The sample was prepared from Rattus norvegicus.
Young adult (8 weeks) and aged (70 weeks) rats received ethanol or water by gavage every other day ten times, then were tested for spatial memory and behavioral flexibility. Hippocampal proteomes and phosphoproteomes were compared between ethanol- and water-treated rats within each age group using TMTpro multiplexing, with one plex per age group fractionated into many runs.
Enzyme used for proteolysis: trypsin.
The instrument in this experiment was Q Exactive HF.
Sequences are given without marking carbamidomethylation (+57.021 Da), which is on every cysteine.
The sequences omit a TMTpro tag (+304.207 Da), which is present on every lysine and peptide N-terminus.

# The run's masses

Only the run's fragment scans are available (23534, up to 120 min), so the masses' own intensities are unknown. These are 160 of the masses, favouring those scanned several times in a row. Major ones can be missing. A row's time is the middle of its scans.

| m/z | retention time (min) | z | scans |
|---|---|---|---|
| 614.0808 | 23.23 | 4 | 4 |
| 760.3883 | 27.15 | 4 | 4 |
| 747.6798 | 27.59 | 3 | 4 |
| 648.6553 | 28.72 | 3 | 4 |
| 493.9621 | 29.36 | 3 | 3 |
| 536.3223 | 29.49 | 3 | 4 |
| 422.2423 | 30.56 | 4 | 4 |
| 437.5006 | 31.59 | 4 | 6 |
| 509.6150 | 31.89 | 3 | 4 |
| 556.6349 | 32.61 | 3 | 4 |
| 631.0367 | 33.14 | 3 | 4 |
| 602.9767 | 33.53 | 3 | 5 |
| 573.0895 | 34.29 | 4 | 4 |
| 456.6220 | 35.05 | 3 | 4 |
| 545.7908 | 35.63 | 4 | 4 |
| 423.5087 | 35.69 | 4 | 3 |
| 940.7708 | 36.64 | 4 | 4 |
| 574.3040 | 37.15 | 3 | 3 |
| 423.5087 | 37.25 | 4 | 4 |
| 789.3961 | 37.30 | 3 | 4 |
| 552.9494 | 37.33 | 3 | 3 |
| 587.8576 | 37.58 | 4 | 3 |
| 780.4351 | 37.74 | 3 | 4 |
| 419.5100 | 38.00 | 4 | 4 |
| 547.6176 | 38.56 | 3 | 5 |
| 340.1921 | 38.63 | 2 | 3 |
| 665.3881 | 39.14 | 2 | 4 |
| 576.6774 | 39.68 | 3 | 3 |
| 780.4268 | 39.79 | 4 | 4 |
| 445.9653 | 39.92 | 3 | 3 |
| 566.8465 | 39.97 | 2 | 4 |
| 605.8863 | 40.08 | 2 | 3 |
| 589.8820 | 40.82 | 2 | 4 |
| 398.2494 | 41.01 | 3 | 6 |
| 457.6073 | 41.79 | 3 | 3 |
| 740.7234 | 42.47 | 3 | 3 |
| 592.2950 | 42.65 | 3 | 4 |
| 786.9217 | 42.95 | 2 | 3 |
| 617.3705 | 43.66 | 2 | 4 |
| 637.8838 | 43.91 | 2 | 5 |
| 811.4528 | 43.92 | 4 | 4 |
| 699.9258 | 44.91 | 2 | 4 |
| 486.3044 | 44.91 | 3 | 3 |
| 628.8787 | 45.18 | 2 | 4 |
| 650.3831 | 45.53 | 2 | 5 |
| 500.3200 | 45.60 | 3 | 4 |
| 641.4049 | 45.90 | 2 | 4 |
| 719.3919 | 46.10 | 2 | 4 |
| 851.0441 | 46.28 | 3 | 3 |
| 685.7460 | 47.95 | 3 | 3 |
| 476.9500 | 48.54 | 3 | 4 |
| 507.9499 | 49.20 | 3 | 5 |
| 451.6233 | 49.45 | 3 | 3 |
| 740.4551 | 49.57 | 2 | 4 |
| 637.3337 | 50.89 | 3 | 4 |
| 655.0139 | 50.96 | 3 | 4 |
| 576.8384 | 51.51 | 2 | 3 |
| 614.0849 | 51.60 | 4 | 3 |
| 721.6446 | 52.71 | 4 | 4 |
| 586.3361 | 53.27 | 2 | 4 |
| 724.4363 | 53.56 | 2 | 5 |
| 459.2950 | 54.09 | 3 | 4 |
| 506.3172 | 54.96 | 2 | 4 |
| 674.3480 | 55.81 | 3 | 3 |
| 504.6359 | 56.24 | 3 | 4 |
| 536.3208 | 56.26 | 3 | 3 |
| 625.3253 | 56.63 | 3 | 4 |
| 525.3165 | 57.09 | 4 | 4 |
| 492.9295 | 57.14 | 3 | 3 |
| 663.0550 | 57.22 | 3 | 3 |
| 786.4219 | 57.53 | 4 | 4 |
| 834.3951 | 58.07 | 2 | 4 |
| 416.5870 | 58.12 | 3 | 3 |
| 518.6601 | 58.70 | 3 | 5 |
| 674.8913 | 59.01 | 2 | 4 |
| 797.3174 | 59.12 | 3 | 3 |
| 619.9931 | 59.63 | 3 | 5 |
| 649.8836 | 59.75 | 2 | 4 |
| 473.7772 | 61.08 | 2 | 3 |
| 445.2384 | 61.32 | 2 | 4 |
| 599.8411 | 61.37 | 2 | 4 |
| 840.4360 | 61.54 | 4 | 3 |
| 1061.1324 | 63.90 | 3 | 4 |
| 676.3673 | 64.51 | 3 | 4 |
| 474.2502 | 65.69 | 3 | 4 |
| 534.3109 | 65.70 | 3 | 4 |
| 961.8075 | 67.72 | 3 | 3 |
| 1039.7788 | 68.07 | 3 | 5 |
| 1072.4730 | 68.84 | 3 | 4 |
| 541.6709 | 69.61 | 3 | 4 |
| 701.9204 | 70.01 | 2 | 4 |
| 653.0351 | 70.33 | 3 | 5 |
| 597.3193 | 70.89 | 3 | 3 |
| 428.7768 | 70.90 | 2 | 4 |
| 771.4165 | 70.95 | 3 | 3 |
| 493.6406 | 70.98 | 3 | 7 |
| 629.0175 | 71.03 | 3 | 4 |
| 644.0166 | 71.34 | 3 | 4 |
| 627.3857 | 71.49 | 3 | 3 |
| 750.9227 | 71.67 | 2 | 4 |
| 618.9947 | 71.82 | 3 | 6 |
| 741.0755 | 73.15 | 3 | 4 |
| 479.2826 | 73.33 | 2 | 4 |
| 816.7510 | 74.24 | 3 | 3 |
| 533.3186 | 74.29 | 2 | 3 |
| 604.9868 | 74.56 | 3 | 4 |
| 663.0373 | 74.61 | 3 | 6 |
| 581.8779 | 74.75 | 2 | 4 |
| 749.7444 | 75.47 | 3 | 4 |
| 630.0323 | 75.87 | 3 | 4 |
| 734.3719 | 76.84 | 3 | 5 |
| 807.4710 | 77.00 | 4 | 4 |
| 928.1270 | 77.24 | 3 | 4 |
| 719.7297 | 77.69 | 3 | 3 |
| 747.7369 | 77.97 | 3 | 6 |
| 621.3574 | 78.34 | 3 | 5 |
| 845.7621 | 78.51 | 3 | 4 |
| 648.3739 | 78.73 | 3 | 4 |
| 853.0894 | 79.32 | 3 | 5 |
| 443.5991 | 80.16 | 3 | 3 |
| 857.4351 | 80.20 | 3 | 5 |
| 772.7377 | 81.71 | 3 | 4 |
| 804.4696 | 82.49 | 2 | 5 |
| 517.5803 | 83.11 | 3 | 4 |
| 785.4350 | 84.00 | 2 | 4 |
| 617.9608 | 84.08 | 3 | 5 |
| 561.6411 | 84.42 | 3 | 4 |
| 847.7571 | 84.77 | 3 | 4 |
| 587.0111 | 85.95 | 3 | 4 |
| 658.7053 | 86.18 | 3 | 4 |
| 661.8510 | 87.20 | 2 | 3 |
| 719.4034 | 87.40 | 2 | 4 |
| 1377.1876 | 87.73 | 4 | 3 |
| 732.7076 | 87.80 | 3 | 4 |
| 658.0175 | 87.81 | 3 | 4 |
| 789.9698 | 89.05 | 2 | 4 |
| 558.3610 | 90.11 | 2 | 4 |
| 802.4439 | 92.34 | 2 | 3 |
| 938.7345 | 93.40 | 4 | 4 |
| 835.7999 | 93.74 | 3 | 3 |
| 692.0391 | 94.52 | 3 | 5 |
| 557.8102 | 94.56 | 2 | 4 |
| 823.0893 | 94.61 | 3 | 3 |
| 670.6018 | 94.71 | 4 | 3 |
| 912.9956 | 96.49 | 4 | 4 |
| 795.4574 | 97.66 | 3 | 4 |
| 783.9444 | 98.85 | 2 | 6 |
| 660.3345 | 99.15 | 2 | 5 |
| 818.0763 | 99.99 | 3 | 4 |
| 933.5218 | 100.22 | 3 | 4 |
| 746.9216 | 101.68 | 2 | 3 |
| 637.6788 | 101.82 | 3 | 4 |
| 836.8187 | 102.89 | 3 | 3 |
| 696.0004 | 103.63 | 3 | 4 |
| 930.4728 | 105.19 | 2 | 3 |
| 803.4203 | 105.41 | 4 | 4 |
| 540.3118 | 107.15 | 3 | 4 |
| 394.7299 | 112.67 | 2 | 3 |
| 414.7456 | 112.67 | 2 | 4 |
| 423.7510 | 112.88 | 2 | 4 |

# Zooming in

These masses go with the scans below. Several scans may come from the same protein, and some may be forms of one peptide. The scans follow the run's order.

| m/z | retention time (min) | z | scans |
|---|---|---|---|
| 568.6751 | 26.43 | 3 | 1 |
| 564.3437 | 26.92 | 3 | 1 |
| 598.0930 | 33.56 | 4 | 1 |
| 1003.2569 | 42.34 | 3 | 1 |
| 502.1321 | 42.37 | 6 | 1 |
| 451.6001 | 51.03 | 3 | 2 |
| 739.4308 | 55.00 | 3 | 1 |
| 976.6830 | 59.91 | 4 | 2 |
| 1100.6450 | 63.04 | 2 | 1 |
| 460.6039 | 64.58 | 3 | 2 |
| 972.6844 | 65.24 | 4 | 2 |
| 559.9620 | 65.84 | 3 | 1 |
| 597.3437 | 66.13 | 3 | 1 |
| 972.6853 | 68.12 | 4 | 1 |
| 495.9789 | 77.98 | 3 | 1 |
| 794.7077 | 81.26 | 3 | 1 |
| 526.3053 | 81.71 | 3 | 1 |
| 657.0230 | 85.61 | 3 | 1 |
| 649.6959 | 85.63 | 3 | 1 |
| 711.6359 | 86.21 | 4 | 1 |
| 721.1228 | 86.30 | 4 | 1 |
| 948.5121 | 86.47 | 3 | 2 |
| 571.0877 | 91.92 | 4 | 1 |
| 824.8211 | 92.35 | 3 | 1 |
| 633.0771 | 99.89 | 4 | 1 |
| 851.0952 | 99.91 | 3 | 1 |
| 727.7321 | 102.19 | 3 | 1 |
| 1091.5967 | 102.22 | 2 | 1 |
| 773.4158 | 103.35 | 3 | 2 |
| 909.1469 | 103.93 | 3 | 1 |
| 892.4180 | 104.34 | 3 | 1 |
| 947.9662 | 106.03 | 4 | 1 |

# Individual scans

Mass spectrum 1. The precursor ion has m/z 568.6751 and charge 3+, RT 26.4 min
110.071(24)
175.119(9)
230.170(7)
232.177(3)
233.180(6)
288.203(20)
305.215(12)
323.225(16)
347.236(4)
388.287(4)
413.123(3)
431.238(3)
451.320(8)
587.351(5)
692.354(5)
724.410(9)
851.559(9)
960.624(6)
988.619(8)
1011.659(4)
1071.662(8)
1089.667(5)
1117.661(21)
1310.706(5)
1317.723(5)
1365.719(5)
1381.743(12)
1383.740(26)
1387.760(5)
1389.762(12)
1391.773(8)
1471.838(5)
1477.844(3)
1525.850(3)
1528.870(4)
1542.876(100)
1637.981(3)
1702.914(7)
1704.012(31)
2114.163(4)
First choice: TGNDEKK
Conf.: 90%
Protein: Microtubule-associated protein tau (Mapt, P19332)
Fragment ions: tag ion 305.215, y1 451.320, b4 692.354, p 1704.012

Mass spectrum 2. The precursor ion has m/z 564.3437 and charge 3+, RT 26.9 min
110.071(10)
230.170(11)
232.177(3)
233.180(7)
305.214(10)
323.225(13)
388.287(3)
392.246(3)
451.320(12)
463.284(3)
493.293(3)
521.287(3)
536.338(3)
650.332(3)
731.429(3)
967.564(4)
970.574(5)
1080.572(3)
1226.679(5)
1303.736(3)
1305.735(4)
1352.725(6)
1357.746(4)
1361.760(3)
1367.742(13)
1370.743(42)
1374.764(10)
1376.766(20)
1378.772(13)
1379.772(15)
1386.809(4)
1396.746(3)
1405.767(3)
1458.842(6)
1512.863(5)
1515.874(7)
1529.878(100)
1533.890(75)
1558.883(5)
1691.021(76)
First choice: SEETGKK
Conf.: 90%
Protein: Small ArfGAP2 (Smap2, A0A8J8XM71)
Fragment ions: tag ion 305.214, b1 392.246, y1 451.320, a2 493.293, b2 521.287, b3 650.332, p 1691.021

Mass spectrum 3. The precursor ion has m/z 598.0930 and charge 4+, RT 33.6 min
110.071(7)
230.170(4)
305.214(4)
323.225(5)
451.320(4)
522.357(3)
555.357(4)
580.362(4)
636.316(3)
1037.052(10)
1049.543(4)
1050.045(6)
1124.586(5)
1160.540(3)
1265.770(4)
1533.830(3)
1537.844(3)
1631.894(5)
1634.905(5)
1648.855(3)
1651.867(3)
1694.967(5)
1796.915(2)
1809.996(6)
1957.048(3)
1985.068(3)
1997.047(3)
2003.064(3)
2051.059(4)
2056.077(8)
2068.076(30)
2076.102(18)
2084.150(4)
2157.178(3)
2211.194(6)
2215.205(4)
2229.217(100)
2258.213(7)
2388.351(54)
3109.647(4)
First choice: VAGVSKDRTGN[Deamidated]DEK
Conf.: 60%
Protein: Microtubule-associated protein tau (Mapt, P19332), if the peptide is right
Fragment ions: tag ion 305.214, y1 451.320, y2 580.362, y7 1124.586, b7 1265.770, b11 1694.967, b12 1809.996

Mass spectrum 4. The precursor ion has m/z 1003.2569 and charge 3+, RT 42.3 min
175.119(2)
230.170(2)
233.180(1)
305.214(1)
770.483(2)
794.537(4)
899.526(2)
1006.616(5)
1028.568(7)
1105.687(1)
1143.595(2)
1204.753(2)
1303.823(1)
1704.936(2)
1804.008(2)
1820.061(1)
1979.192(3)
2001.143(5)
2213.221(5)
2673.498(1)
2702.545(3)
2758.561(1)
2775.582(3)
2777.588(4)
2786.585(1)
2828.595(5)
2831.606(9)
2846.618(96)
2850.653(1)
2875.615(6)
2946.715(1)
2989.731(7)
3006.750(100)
First choice: GKPDVVVKEDEEYKR
Conf.: 90%
Protein: Acetyl-CoA acetyltransferase, mitochondrial (Acat1, P17764)
Fragment ions: y1 175.119, tag ion 305.214, y3 770.483, b2 794.537, y4 899.526, b4 1006.616, y5 1028.568, b5 1105.687, y6 1143.595, b6 1204.753, b7 1303.823, y8 1704.936, y9 1804.008

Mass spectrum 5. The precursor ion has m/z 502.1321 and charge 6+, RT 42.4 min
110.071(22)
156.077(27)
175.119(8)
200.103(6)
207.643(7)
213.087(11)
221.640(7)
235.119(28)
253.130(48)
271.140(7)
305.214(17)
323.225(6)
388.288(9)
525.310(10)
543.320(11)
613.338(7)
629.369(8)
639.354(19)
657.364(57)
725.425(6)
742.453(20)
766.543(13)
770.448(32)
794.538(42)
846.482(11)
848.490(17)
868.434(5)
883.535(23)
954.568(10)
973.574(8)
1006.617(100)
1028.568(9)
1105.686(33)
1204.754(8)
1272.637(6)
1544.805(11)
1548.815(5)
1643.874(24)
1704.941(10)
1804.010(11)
Same neutral mass as scan 4, in a different charge state and at about the same time. Recurring here: scan 4's b2, b4, b5, b6, y1, y5, y8 and y9.
First choice: GKPDVVVKEDEEYKR
Conf.: 99%
Protein: Acetyl-CoA acetyltransferase, mitochondrial (Acat1, P17764)
Fragment ions: y1 175.119, tag ion 305.214, a2 766.543, b2 794.538, b4 1006.617, y5 1028.568, b5 1105.686, b6 1204.754, y7 1272.637, y8 1704.941, y9 1804.010

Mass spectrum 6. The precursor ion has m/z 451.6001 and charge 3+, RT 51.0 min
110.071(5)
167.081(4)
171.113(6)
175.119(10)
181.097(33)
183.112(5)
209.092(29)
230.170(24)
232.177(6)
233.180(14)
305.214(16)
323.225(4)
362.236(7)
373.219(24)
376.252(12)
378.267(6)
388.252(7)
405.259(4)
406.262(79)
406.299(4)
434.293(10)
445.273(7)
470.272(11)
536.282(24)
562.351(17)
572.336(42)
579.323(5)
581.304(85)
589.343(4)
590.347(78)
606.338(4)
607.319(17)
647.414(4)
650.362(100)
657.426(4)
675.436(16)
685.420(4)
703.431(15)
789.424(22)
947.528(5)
First choice: TPSLPT[Dehydrated]PPTR
Conf.: 90%
Protein: Microtubule-associated protein tau (Mapt, P19332)
Fragment ions: y1 175.119, internal PT[Dehydrated] 181.097, tag ion 305.214, y3 373.219, a1 378.267, b1 406.262, y4 470.272, y5-NH3 536.282, a3 562.351, b3-H2O 572.336, b3 590.347, y6 650.362, a4 675.436, b4-H2O 685.420, b4 703.431, y9 947.528

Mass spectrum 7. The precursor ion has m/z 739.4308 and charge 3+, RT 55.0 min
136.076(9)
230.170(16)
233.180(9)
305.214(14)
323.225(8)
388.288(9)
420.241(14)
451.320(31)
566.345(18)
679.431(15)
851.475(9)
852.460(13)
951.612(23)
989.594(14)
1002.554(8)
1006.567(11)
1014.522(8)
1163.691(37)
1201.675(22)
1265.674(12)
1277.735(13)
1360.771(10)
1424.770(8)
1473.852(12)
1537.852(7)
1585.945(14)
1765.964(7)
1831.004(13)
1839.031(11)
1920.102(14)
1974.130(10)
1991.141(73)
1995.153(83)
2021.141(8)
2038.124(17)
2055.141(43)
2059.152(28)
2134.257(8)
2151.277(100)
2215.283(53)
First choice: DVKPDNM[Oxidation]LLDK
Conf.: 99%
Protein: Rho-associated protein kinase 2 (Rock2, Q62868) (or a close relative)
Fragment ions: tag ion 305.214, b1 420.241, y1 451.320, y2 566.345, y3 679.431, b3 951.612, y6-CH4SO 989.594, b5 1163.691, y8-CH4SO 1201.675, y8 1265.674, b6 1277.735, b7-CH4SO 1360.771, b7 1424.770, b8-CH4SO 1473.852, b8 1537.852, b10 1765.964

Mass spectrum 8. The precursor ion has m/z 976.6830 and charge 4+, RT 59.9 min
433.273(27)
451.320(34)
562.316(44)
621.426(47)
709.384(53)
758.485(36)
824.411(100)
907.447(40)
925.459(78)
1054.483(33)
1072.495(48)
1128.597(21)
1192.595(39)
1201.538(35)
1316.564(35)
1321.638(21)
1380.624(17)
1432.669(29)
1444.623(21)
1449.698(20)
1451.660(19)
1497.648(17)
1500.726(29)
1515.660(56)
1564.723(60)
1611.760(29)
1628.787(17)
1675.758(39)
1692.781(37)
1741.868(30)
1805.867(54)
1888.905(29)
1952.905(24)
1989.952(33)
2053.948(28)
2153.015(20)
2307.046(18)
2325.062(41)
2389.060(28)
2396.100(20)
First choice: QEFDTM[Oxidation]EDQAGDYTMLQDQEGDM[Dioxidation]DHGLK
Conf.: 40%
Other candidates: QEFDTMEDQAGDYTM[Dioxidation]LQDQEGDM[Oxidation]DHGLK - 25%; QEFDTM[Oxidation]EDQAGDYTM[Dioxidation]LQDQEGDMDHGLK - 15%
Positional isomers that this scan does not fully resolve.
Protein: Microtubule-associated protein tau (Mapt, P19332)
Fragment ions (first sequence): b1 433.273, y1 451.320, b2 562.316, y3 621.426, b3 709.384, y4 758.485, b4 824.411, b5-H2O 907.447, b5 925.459, b6-H2O 1054.483, b6 1072.495, b7 1201.538, b8 1316.564, b9-CH4SO 1380.624, b9 1444.623, b10-CH4SO 1451.660, b10-H2O 1497.648, b10 1515.660, y14 1952.905, y15 2053.948, y18 2389.060

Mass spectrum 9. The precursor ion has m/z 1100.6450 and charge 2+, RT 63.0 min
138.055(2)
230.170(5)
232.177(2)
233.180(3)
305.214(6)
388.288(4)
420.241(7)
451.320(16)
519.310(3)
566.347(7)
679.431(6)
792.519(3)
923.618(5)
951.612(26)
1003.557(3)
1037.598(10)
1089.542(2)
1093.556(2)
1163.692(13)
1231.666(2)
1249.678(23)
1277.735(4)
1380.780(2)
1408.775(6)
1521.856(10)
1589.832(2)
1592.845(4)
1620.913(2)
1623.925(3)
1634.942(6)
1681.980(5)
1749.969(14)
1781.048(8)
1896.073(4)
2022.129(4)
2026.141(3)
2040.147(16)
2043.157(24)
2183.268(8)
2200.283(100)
Against scan 7, the neutral mass is about 16.00 Da lighter. The peaks in common include scan 7's b1, b3, b5, b6, y1, y2 and y3. Moved by the same mass: scan 7's b7 to 1408.775, b8 to 1521.856, b10 to 1749.969, y8 to 1249.678.
First choice: DVKPDNMLLDK
Conf.: 99%
Protein: Rho-associated protein kinase 2 (Rock2, Q62868) (or a close relative)
Fragment ions: tag ion 305.214, b1 420.241, y1 451.320, b2 519.310, y2 566.347, y3 679.431, y4 792.519, a3 923.618, b3 951.612, y6 1037.598, b5 1163.692, y8-H2O 1231.666, y8 1249.678, b6 1277.735, a7 1380.780, b7 1408.775, b8 1521.856, b9 1634.942, y9 1681.980, b10 1749.969, y10 1781.048, p 2200.283

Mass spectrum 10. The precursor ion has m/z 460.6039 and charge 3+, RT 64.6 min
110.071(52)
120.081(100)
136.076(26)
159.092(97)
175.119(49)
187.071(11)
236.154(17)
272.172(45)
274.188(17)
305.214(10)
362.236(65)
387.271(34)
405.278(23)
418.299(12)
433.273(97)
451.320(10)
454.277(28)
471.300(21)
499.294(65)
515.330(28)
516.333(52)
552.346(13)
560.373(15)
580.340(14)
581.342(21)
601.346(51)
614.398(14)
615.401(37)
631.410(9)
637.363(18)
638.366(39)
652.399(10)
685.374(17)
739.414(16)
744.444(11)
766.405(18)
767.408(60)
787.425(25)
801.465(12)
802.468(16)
First choice: GAFGEVQLVR
Conf.: 99%
Protein: Rho-associated protein kinase 2 (Rock2, Q62868) (or a close relative)
Fragment ions: Imm-F 120.081, y1 175.119, y2 274.188, tag ion 305.214, b1 362.236, y3 387.271, a2 405.278, b2 433.273, y4 515.330, a3 552.346, b3 580.340, y5 614.398, b4 637.363, b5 766.405

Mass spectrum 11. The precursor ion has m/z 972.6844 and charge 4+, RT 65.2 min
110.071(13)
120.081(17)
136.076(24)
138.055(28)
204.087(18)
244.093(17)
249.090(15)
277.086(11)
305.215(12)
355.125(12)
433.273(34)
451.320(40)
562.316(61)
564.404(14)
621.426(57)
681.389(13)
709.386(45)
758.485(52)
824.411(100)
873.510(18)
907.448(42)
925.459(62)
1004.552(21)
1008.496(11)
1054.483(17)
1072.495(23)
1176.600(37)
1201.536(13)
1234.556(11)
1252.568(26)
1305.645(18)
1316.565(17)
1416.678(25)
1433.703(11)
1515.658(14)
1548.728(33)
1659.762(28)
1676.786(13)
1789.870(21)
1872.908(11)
First choice: QEFDTM[Oxidation]EDQAGDYTM[Oxidation]LQDQEGDMDHGLK
Conf.: 99%
Protein: Microtubule-associated protein tau (Mapt, P19332)
Fragment ions: Imm-H 110.071, Imm-F 120.081, Imm-Y 136.076, internal DQ 244.093, internal TM[Oxidation] 249.090, internal M[Oxidation]E 277.086, tag ion 305.215, b1 433.273, y1 451.320, b2 562.316, y2 564.404, y3 621.426, a3 681.389, b3 709.386, y4 758.485, b4 824.411, y5 873.510, b5-H2O 907.448, b5 925.459, y6 1004.552, b6-CH4SO 1008.496, b6-H2O 1054.483, b6 1072.495, y8 1176.600, b7 1201.536, b8-CH4SO 1252.568, y9 1305.645, b8 1316.565, y10-NH3 1416.678, y10 1433.703, b10 1515.658, y11 1548.728, y12-NH3 1659.762, y12 1676.786, y13 1789.870, y14-CH4SO 1872.908

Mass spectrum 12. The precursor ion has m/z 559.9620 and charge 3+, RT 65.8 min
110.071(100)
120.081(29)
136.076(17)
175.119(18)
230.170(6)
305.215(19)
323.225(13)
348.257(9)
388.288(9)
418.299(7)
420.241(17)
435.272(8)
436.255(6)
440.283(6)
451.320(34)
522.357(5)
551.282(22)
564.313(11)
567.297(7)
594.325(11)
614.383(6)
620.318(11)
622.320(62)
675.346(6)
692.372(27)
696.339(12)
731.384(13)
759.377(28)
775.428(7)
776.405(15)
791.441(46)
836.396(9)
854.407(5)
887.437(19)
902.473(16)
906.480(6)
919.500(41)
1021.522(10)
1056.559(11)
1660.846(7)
First choice: DMAHQVQELFR
Conf.: 99%
Protein: Pseudouridylate synthase RPUSD4, mitochondrial (Rpusd4, Q4QQT0)
Fragment ions: Imm-H 110.071, Imm-F 120.081, y1 175.119, tag ion 305.215, b1 420.241, y3 435.272, b2 551.282, y4 564.313, a3 594.325, b3 622.320, y5-NH3 675.346, y5 692.372, a4 731.384, b4 759.377, y6 791.441, b5 887.437, y7-NH3 902.473, y7 919.500, y8 1056.559

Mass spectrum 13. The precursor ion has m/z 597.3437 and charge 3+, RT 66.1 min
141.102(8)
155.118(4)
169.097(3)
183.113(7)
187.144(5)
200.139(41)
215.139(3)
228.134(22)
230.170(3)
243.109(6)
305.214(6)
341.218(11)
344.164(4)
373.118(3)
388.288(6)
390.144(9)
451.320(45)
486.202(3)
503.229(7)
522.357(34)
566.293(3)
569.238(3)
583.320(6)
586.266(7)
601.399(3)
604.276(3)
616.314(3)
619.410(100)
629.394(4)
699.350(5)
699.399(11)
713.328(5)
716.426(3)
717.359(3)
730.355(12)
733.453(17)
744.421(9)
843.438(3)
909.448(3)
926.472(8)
First choice: no confident match

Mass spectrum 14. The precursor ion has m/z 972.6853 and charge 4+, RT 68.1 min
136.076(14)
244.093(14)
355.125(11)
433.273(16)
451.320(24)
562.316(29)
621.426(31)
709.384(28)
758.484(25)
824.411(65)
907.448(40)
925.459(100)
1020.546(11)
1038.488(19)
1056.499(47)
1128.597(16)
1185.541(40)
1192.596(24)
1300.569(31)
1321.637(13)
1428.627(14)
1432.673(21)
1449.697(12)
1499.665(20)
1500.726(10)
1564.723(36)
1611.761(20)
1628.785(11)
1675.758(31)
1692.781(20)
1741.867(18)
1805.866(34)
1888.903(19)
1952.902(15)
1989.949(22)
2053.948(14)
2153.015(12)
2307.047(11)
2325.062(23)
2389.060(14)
The same precursor as scan 11, but 3 min later. A modification may sit on another residue here, which would move the fragments between the two sites. Recurring here: that scan's b1, b2, b3, b4, b5, y1, y3 and y4.
First choice: QEFDTMEDQAGDYTM[Oxidation]LQDQEGDM[Oxidation]DHGLK
Conf.: 99%
Protein: Microtubule-associated protein tau (Mapt, P19332)
Fragment ions: Imm-Y 136.076, internal DQ 244.093, b1 433.273, y1 451.320, b2 562.316, y3 621.426, b3 709.384, y4 758.484, b4 824.411, b5-H2O 907.448, b5 925.459, y6 1020.546, b6-H2O 1038.488, b6 1056.499, y8-CH4SO 1128.597, b7 1185.541, y8 1192.596, b8 1300.569, y9 1321.637, b9 1428.627, y10-NH3 1432.673, y10 1449.697, b10 1499.665, y11-CH4SO 1500.726, y11 1564.723, y12-CH4SO 1628.785, y12-NH3 1675.758, y12 1692.781, y13-CH4SO 1741.867, y13 1805.866, y14-CH4SO 1888.903, y14 1952.902, y15-CH4SO 1989.949, y15 2053.948, y16-CH4SO 2153.015, y18-CH4SO 2325.062, y18 2389.060

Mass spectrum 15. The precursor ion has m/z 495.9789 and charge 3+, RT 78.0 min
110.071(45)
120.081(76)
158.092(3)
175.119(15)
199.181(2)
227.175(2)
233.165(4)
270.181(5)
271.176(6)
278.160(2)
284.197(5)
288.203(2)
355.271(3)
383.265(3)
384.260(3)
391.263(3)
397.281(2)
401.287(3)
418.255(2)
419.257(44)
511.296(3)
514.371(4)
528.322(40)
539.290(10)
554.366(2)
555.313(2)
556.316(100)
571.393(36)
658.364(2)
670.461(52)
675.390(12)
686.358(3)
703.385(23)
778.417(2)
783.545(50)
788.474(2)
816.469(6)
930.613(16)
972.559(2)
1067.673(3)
First choice: NHFLVGLLLR
Conf.: 99%
Protein: Dedicator of cytokinesis 9 (Dock9, F1LSM8)
Fragment ions: Imm-H 110.071, Imm-F 120.081, y1-NH3 158.092, y1 175.119, internal LL-CO 199.181, internal LL 227.175, internal LVG 270.181, y2-NH3 271.176, internal GLL 284.197, y2 288.203, internal LVGL 383.265, y3-NH3 384.260, a1 391.263, internal GLLL 397.281, y3 401.287, b1 419.257, y4 514.371, a2 528.322, b2-NH3 539.290, y5-NH3 554.366, b2 556.316, y5 571.393, y6 670.461, a3 675.390, b3-NH3 686.358, b3 703.385, y7 783.545, a4 788.474, b4 816.469, y8 930.613, b6 972.559, y9 1067.673

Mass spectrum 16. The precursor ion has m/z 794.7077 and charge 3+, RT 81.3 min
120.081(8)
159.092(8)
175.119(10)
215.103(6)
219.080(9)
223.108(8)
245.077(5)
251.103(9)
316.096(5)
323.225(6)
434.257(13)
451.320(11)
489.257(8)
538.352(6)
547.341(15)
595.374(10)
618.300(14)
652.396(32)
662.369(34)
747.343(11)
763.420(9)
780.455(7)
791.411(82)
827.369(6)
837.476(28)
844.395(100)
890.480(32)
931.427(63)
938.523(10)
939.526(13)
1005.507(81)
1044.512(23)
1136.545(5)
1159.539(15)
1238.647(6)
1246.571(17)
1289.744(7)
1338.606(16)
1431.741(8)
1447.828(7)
First choice: EIDEVDMSDLSPEEQWR
Conf.: 99%
Protein: Ring finger protein 121 (Rnf121, A0A8I6AJW1)
Fragment ions: Imm-W 159.092, y1 175.119, internal VD 215.103, internal MS 219.080, internal DE 245.077, b1 434.257, y3 489.257, b2 547.341, y4 618.300, b3 662.369, y5 747.343, a4 763.420, b4 791.411, y6-NH3 827.369, y6 844.395, b5 890.480, y7 931.427, b6 1005.507, y8 1044.512, b7 1136.545, y9 1159.539, y10 1246.571, b9 1338.606

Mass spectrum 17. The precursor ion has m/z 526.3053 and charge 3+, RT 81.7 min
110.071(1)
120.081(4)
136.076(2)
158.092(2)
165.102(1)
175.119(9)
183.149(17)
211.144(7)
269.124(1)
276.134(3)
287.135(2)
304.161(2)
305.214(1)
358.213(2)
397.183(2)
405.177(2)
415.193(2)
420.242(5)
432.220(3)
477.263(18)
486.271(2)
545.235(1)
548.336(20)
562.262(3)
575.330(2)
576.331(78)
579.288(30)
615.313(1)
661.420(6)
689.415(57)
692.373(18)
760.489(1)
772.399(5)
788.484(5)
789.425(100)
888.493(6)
First choice: DGVIVPIFQER
Conf.: 99%
Protein: Tissue alpha-L-fucosidase (Fuca1, P17164)
Fragment ions: Imm-F 120.081, y1-NH3 158.092, y1 175.119, internal PI-CO 183.149, internal PI 211.144, internal FQ 276.134, y2-NH3 287.135, y2 304.161, tag ion 305.214, internal PIF 358.213, internal FQE 405.177, y3-NH3 415.193, b1 420.242, y3 432.220, b2 477.263, internal PIFQ 486.271, a3 548.336, y4-NH3 562.262, b3 576.331, y4 579.288, internal PIFQE 615.313, a4 661.420, b4 689.415, y5 692.373, a5 760.489, y6-NH3 772.399, b5 788.484, y6 789.425, y7 888.493

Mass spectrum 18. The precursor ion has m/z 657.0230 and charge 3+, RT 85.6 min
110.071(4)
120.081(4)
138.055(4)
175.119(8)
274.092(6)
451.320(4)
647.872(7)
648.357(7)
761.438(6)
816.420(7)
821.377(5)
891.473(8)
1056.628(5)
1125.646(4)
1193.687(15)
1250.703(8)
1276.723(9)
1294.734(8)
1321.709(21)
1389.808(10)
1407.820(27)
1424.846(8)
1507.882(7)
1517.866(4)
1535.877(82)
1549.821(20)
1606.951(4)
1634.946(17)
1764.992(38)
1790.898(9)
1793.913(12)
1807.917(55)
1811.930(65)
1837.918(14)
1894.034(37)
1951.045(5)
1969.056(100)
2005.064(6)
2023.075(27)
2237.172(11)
First choice: unidentified

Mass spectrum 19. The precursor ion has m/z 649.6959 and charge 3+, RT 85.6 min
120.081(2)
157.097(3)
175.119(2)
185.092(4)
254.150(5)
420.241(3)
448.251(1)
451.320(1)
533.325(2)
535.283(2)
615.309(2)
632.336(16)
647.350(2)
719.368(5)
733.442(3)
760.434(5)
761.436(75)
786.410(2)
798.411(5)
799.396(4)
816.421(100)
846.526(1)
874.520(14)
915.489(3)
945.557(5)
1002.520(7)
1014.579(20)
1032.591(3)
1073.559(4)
First choice: DLDLLASVPSPSSVSR
Conf.: 99%
Protein: Small ArfGAP2 (Smap2, A0A8J8XM71)
Fragment ions: internal PS-CO 157.097, y1 175.119, internal PS 185.092, b1 420.241, y4 448.251, b2 533.325, y5 535.283, y6-NH3 615.309, y6 632.336, y7 719.368, a4 733.442, b4 761.436, y8-H2O 798.411, y8-NH3 799.396, y8 816.421, a5 846.526, b5 874.520, y9 915.489, b6 945.557, y10 1002.520, b7-H2O 1014.579, b7 1032.591, y11 1073.559

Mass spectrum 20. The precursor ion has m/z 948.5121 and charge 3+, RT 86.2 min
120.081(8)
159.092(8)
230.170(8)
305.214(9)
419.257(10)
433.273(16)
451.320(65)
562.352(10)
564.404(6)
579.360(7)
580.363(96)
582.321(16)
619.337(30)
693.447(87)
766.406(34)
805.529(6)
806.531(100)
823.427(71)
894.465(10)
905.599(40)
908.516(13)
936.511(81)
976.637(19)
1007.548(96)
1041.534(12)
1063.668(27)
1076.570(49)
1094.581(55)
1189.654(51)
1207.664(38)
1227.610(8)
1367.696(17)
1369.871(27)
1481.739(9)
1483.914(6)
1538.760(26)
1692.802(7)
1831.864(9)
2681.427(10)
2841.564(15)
First choice: QGEFGLASICNGGGGASAVLIEK
Conf.: 99%
Protein: Acetyl-CoA acetyltransferase, mitochondrial (Acat1, P17764)
Fragment ions: Imm-F 120.081, tag ion 305.214, b1 433.273, y1 451.320, y2-H2O 562.352, y2 580.363, b3 619.337, y3 693.447, b4 766.406, y4 806.531, b5 823.427, y5 905.599, a6 908.516, b6 936.511, y6 976.637, b7 1007.548, y7 1063.668, b8-H2O 1076.570, b8 1094.581, b9-H2O 1189.654, b9 1207.664, b10 1367.696, b11 1481.739, b12 1538.760, b15-NH3 1692.802

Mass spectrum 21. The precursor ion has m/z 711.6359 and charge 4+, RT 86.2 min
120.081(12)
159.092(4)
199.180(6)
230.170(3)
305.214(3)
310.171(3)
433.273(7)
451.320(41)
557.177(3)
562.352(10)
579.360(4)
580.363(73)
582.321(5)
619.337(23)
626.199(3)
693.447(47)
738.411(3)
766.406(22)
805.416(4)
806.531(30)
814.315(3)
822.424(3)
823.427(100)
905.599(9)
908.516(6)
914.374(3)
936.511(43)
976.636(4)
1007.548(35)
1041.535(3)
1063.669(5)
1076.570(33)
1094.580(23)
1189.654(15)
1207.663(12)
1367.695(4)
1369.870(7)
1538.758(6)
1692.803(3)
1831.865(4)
The same neutral mass as scan 20, in a different charge state and at about the same time. Shared peaks include scan 20's b12, y1, y2, y3, y4, y5, y6 and y7.
First choice: QGEFGLASICNGGGGASAVLIEK
Conf.: 99%
Protein: Acetyl-CoA acetyltransferase, mitochondrial (Acat1, P17764)
Fragment ions: Imm-F 120.081, tag ion 305.214, b1 433.273, y1 451.320, y2-H2O 562.352, y2 580.363, b3 619.337, y3 693.447, a4 738.411, b4 766.406, b5-H2O 805.416, y4 806.531, b5 823.427, y5 905.599, a6 908.516, b6 936.511, y6 976.636, b7 1007.548, y7 1063.669, b8-H2O 1076.570, b8 1094.580, b9-H2O 1189.654, b9 1207.663, b10 1367.695, b12 1538.758, b15-NH3 1692.803

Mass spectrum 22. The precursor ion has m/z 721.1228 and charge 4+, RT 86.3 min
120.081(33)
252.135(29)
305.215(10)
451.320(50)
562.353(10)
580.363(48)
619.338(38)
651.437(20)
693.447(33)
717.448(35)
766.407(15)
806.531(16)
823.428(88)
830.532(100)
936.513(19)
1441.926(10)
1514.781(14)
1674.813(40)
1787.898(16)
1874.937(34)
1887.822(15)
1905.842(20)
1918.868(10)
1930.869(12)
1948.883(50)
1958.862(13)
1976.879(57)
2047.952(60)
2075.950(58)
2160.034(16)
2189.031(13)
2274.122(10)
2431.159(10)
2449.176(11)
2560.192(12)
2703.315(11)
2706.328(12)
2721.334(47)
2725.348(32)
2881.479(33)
First choice: none found

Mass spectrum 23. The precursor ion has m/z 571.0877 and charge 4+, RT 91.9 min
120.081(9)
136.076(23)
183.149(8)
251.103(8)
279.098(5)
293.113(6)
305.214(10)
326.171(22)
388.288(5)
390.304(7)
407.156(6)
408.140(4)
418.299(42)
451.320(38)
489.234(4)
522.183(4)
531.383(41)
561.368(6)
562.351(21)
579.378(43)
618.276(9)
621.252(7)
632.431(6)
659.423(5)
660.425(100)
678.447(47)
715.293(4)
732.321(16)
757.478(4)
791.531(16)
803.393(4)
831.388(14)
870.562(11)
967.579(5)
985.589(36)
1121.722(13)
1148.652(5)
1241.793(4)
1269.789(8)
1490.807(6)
First choice: LIEPLDYENVIVQK
Conf.: 99%
Protein: Dedicator of cytokinesis 9 (Dock9, F1LSM8)
Fragment ions: Imm-Y 136.076, internal DY-CO 251.103, internal DY 279.098, internal YE 293.113, tag ion 305.214, internal PLD 326.171, a1 390.304, internal YEN 407.156, internal DYE 408.140, b1 418.299, y1 451.320, internal PLDY 489.234, internal DYEN 522.183, b2 531.383, y2-H2O 561.368, y2-NH3 562.351, y2 579.378, internal PLDYE 618.276, a3 632.431, b3 660.425, y3 678.447, internal PLDYEN 732.321, b4 757.478, y4 791.531, b5 870.562, b6-H2O 967.579, b6 985.589, b7 1148.652, b10 1490.807

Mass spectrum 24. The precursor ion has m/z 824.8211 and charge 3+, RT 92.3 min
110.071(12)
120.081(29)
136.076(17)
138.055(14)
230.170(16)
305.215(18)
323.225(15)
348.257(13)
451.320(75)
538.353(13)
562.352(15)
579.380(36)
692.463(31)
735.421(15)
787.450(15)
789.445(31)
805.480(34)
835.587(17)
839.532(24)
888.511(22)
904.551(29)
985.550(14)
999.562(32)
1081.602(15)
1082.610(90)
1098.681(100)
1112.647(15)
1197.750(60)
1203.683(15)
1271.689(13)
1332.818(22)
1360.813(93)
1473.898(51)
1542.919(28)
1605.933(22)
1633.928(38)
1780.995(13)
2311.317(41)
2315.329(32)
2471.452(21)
First choice: KVFDVYLCFLQK
Conf.: 99%
Protein: Dedicator of cytokinesis 9 (Dock9, F1LSM8)
Fragment ions: Imm-F 120.081, Imm-Y 136.076, tag ion 305.215, y1 451.320, y2-NH3 562.352, y2 579.380, y3 692.463, y4 839.532, y5 999.562, b4 1098.681, y6 1112.647, b5 1197.750, a6 1332.818, b6 1360.813, b7 1473.898, a8 1605.933, b8 1633.928, b9 1780.995

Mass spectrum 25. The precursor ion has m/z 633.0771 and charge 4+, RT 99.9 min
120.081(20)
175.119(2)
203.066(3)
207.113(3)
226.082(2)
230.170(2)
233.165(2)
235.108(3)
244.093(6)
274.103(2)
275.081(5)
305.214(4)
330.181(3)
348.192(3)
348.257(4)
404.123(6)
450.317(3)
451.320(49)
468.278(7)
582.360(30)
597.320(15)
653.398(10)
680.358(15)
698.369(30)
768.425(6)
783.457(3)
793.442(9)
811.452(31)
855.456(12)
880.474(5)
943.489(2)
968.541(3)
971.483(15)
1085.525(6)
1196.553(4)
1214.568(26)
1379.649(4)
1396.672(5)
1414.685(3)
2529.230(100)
First choice: YETLCNELSFLSDAMK
Conf.: 99%
Protein: AMP deaminase 3 (Ampd3, O09178)
Fragment ions: Imm-F 120.081, internal SD 203.066, internal SF-CO 207.113, internal NE-H2O 226.082, internal SF 235.108, internal NE 244.093, internal SDA 274.103, internal CN 275.081, tag ion 305.214, internal LSF-H2O 330.181, internal LSF 348.192, internal CNE 404.123, y1 451.320, b1 468.278, y2 582.360, b2 597.320, y3 653.398, b3-H2O 680.358, b3 698.369, y4 768.425, a4 783.457, b4-H2O 793.442, b4 811.452, y5 855.456, a5 943.489, y6 968.541, b5 971.483, b6 1085.525, b7-H2O 1196.553, b7 1214.568, b9-H2O 1396.672, b9 1414.685

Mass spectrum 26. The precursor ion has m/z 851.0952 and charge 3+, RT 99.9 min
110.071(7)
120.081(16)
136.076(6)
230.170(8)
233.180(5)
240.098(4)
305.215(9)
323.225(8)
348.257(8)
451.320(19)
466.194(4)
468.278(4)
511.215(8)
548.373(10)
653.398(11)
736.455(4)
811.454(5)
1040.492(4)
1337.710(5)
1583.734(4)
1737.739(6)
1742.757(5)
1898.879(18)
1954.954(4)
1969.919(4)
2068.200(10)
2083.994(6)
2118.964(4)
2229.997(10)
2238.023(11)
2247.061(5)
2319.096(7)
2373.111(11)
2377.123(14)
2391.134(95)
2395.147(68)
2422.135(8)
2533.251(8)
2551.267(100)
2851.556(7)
First choice: YETLCNELSFLSDAMK with a sodium ion in place of a proton (+21.982 Da) (unlocalised)
Conf.: 40%
Protein: AMP deaminase 3 (Ampd3, O09178), if the peptide is right
Fragment ions: Imm-F 120.081, Imm-Y 136.076, tag ion 305.215, y1 451.320, b1 468.278, y3 653.398, b4 811.454, b10 1583.734, b13 1898.879, y14 1954.954, b14 1969.919, y15 2083.994, p 2551.267

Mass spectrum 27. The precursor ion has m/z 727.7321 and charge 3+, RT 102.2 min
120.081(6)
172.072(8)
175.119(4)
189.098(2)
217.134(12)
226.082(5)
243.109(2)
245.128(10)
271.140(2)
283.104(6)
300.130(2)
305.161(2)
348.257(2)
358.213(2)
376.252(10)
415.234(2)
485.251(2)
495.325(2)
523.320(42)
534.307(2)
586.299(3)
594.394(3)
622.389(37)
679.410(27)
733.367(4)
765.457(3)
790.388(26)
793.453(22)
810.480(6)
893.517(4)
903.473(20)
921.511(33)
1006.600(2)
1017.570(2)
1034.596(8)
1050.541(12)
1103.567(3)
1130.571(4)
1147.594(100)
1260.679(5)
First choice: AFVGNQLPFIGFTYFR
Conf.: 99%
Protein: Rho-associated protein kinase 2 (Rock2, Q62868)
Fragment ions: Imm-F 120.081, internal GN 172.072, y1 175.119, internal PF-CO 217.134, internal NQ 243.109, internal PF 245.128, internal VGN 271.140, internal GNQ 300.130, y2-NH3 305.161, a1 348.257, internal LPF 358.213, b1 376.252, internal PFIG 415.234, y3 485.251, a2 495.325, b2 523.320, y4 586.299, a3 594.394, b3 622.389, b4 679.410, y5 733.367, a5 765.457, y6 790.388, b5 793.453, a6 893.517, y7 903.473, b6 921.511, a7 1006.600, b7-NH3 1017.570, b7 1034.596, y8 1050.541, y9-NH3 1130.571, y9 1147.594, y10 1260.679

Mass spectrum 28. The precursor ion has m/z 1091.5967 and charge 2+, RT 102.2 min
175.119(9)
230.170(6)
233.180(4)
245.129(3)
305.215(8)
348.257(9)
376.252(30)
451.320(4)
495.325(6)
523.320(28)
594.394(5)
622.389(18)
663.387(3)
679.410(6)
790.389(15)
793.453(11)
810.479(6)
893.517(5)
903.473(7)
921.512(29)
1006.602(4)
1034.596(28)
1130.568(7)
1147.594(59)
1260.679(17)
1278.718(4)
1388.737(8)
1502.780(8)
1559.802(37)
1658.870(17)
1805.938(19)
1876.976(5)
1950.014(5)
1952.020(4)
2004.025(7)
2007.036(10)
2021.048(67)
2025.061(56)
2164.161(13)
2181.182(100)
First choice: AFVGNQLPFIGFTYFR picked at isotope +1
Conf.: 99%
Protein: Rho-associated protein kinase 2 (Rock2, Q62868)
Fragment ions: y1 175.119, internal PF 245.129, tag ion 305.215, a1 348.257, b1 376.252, a2 495.325, b2 523.320, a3 594.394, b3 622.389, b4 679.410, y6 790.389, b5 793.453, a6 893.517, y7 903.473, b6 921.512, a7 1006.602, b7 1034.596, y9-NH3 1130.568, y9 1147.594, y10 1260.679, b9 1278.718, y11 1388.737, y12 1502.780, y13 1559.802, y14 1658.870, y15 1805.938, p 2181.182

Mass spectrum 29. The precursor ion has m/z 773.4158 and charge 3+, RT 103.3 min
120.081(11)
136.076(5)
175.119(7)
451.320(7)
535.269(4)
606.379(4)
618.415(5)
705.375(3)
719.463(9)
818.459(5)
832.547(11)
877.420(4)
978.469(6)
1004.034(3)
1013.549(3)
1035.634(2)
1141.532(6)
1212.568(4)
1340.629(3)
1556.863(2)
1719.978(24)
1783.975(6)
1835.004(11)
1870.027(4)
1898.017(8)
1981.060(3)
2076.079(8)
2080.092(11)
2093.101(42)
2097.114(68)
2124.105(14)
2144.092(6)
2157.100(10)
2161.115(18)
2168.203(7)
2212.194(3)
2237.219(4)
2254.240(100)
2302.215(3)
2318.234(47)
First choice: no reliable match

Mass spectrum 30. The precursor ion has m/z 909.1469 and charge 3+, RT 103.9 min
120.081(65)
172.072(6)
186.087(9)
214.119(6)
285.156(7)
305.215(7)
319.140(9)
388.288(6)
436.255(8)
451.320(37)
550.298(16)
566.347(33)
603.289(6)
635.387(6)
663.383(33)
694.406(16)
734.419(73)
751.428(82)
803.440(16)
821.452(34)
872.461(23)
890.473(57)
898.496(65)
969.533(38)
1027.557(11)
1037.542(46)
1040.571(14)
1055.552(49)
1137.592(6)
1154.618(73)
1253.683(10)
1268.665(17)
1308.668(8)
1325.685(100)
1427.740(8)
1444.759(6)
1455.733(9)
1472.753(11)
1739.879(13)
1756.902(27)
First choice: MNLASSFVNGFVNAAFGQDK
Conf.: 99%
Protein: 26S proteasome non-ATPase regulatory subunit 2 (Psmd2, Q4FZT9)
Fragment ions: Imm-F 120.081, internal NG 172.072, internal NA 186.087, internal VN 214.119, internal VNA 285.156, tag ion 305.215, internal NGF 319.140, b1 436.255, y1 451.320, b2 550.298, y2 566.347, a3 635.387, b3 663.383, y3 694.406, b4 734.419, y4 751.428, b5-H2O 803.440, b5 821.452, b6-H2O 890.473, y5 898.496, y6 969.533, a7 1027.557, b7-H2O 1037.542, y7 1040.571, b7 1055.552, b8-NH3 1137.592, b8 1154.618, y9 1253.683, b9 1268.665, b10-NH3 1308.668, b10 1325.685, a11 1444.759, b11-NH3 1455.733, b11 1472.753, b14-NH3 1739.879, b14 1756.902

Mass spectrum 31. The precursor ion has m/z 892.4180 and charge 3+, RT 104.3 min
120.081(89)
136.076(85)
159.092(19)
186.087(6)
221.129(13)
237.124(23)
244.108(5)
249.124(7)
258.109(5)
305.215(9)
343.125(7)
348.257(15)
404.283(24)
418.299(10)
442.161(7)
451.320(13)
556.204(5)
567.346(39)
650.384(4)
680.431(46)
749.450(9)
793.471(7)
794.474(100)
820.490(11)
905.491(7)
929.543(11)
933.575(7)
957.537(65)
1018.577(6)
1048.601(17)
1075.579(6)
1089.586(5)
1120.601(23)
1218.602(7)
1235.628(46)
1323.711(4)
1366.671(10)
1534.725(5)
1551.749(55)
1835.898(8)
First choice: VYINYYDMNAANVGWN[Deamidated]GSTFA
Conf.: 85%
Protein: Macrophage migration inhibitory factor (Mif, P30904)
Fragment ions: Imm-F 120.081, Imm-Y 136.076, Imm-W 159.092, internal NA 186.087, internal TF-CO 221.129, y2 237.124, internal GW 244.108, internal TF 249.124, tag ion 305.215, b1 404.283, internal YYD 442.161, internal NYYD 556.204, b2 567.346, b3 680.431, b4 794.474, a5 929.543, b5 957.537, b6 1120.601, b7-NH3 1218.602, b7 1235.628, b8 1366.671, b10-NH3 1534.725, b10 1551.749, b13 1835.898

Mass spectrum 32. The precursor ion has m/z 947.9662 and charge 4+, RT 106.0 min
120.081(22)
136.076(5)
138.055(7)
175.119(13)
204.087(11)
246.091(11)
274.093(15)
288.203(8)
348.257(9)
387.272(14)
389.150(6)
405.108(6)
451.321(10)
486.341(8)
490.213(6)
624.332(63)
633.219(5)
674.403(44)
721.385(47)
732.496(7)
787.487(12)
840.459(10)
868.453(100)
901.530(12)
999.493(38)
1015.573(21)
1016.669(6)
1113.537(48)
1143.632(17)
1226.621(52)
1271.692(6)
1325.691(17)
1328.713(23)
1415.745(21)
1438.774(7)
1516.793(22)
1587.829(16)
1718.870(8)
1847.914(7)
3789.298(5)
First choice: GFDPFMNLVIDECVEMATSGQQNNIGMVVIR
Conf.: 99%
Protein: Small nuclear ribonucleoprotein G (Snrpg, B5DEP7)
Fragment ions: Imm-F 120.081, y1 175.119, internal MN 246.091, y2 288.203, y3 387.272, internal ECV 389.150, internal DEC 405.108, y4 486.341, internal PFMN 490.213, b3 624.332, y6 674.403, b4 721.385, y7 787.487, a5 840.459, b5 868.453, y8 901.530, b6 999.493, y9 1015.573, b7 1113.537, y10 1143.632, b8 1226.621, y11 1271.692, b9 1325.691, y12 1328.713, y13 1415.745, b10 1438.774, y14 1516.793, y15 1587.829, y16 1718.870, y17 1847.914

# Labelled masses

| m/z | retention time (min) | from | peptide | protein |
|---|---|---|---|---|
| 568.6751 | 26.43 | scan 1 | TGNDEKK | Mapt |
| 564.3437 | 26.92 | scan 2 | SEETGKK | Smap2 |
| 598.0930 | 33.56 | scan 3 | VAGVSKDRTGN[Deamidated]DEK (uncertain) | Mapt, if the peptide is right |
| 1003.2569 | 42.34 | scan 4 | GKPDVVVKEDEEYKR | Acat1 |
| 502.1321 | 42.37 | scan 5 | GKPDVVVKEDEEYKR | Acat1 |
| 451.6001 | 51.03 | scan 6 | TPSLPT[Dehydrated]PPTR | Mapt |
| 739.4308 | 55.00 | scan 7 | DVKPDNM[Oxidation]LLDK | Rock2 (or a close relative) |
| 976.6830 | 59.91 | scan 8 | QEFDTM[Oxidation]EDQAGDYTMLQDQEGDM[Dioxidation]DHGLK (site uncertain) | Mapt |
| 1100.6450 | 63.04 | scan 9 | DVKPDNMLLDK | Rock2 (or a close relative) |
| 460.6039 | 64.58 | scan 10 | GAFGEVQLVR | Rock2 (or a close relative) |
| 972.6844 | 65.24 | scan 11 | QEFDTM[Oxidation]EDQAGDYTM[Oxidation]LQDQEGDMDHGLK | Mapt |
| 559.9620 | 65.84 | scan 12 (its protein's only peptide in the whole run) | DMAHQVQELFR | Rpusd4 (rests on one peptide) |
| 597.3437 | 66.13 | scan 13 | unassigned | - |
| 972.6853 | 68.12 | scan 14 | QEFDTMEDQAGDYTM[Oxidation]LQDQEGDM[Oxidation]DHGLK | Mapt |
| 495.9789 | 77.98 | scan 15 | NHFLVGLLLR | Dock9 |
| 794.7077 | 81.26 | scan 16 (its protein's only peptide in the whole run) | EIDEVDMSDLSPEEQWR | Rnf121 (rests on one peptide) |
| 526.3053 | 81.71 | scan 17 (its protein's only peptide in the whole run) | DGVIVPIFQER | Fuca1 (rests on one peptide) |
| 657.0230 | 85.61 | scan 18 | unassigned | - |
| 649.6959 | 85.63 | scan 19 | DLDLLASVPSPSSVSR | Smap2 |
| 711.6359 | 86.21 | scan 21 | QGEFGLASICNGGGGASAVLIEK | Acat1 |
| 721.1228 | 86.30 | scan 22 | unassigned | - |
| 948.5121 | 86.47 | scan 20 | QGEFGLASICNGGGGASAVLIEK | Acat1 |
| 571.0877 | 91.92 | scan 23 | LIEPLDYENVIVQK | Dock9 |
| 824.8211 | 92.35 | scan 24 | KVFDVYLCFLQK | Dock9 |
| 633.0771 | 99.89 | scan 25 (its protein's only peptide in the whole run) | YETLCNELSFLSDAMK | Ampd3 (rests on one peptide) |
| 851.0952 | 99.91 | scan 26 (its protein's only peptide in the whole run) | YETLCNELSFLSDAMK with a sodium ion in place of a proton (+21.982 Da); the site is not settled (only a guess) | Ampd3, if the peptide is right (rests on one peptide) |
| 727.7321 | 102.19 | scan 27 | AFVGNQLPFIGFTYFR | Rock2 |
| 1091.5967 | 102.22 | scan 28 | AFVGNQLPFIGFTYFR picked at isotope +1 | Rock2 |
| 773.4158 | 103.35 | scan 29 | unassigned | - |
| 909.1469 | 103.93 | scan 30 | MNLASSFVNGFVNAAFGQDK | Psmd2 |
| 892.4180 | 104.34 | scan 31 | VYINYYDMNAANVGWN[Deamidated]GSTFA | Mif |
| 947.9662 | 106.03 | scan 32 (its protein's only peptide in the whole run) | GFDPFMNLVIDECVEMATSGQQNNIGMVVIR | Snrpg (rests on one peptide) |

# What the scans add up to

- Scans 1, 6, 8, 11 and 14: 3 peptides of Microtubule-associated protein tau (Mapt, P19332). These scans cover residues 6-33, 378-384 and 523-532 of its 752 residues. Scan 3 may belong here too.
- Scans 2 and 19: 2 peptides of Small ArfGAP2 (Smap2, A0A8J8XM71). These scans cover residues 221-236 and 265-271 of its 439 residues.
- Scans 4, 5, 20 and 21: 2 peptides of Acetyl-CoA acetyltransferase, mitochondrial (Acat1, P17764). These scans cover residues 241-255 and 401-423 of its 424 residues.
- Scans 7, 9, 10, 27 and 28: 3 peptides of Rho-associated protein kinase 2 (Rock2, Q62868). These scans cover residues 101-110, 214-224 and 402-417 of its 1388 residues. 2 of the peptides could also come from a close relative.
- Scans 15, 23 and 24: 3 peptides of Dedicator of cytokinesis 9 (Dock9, F1LSM8). These scans cover residues 47-60, 1108-1117 and 1451-1462 of its 2116 residues.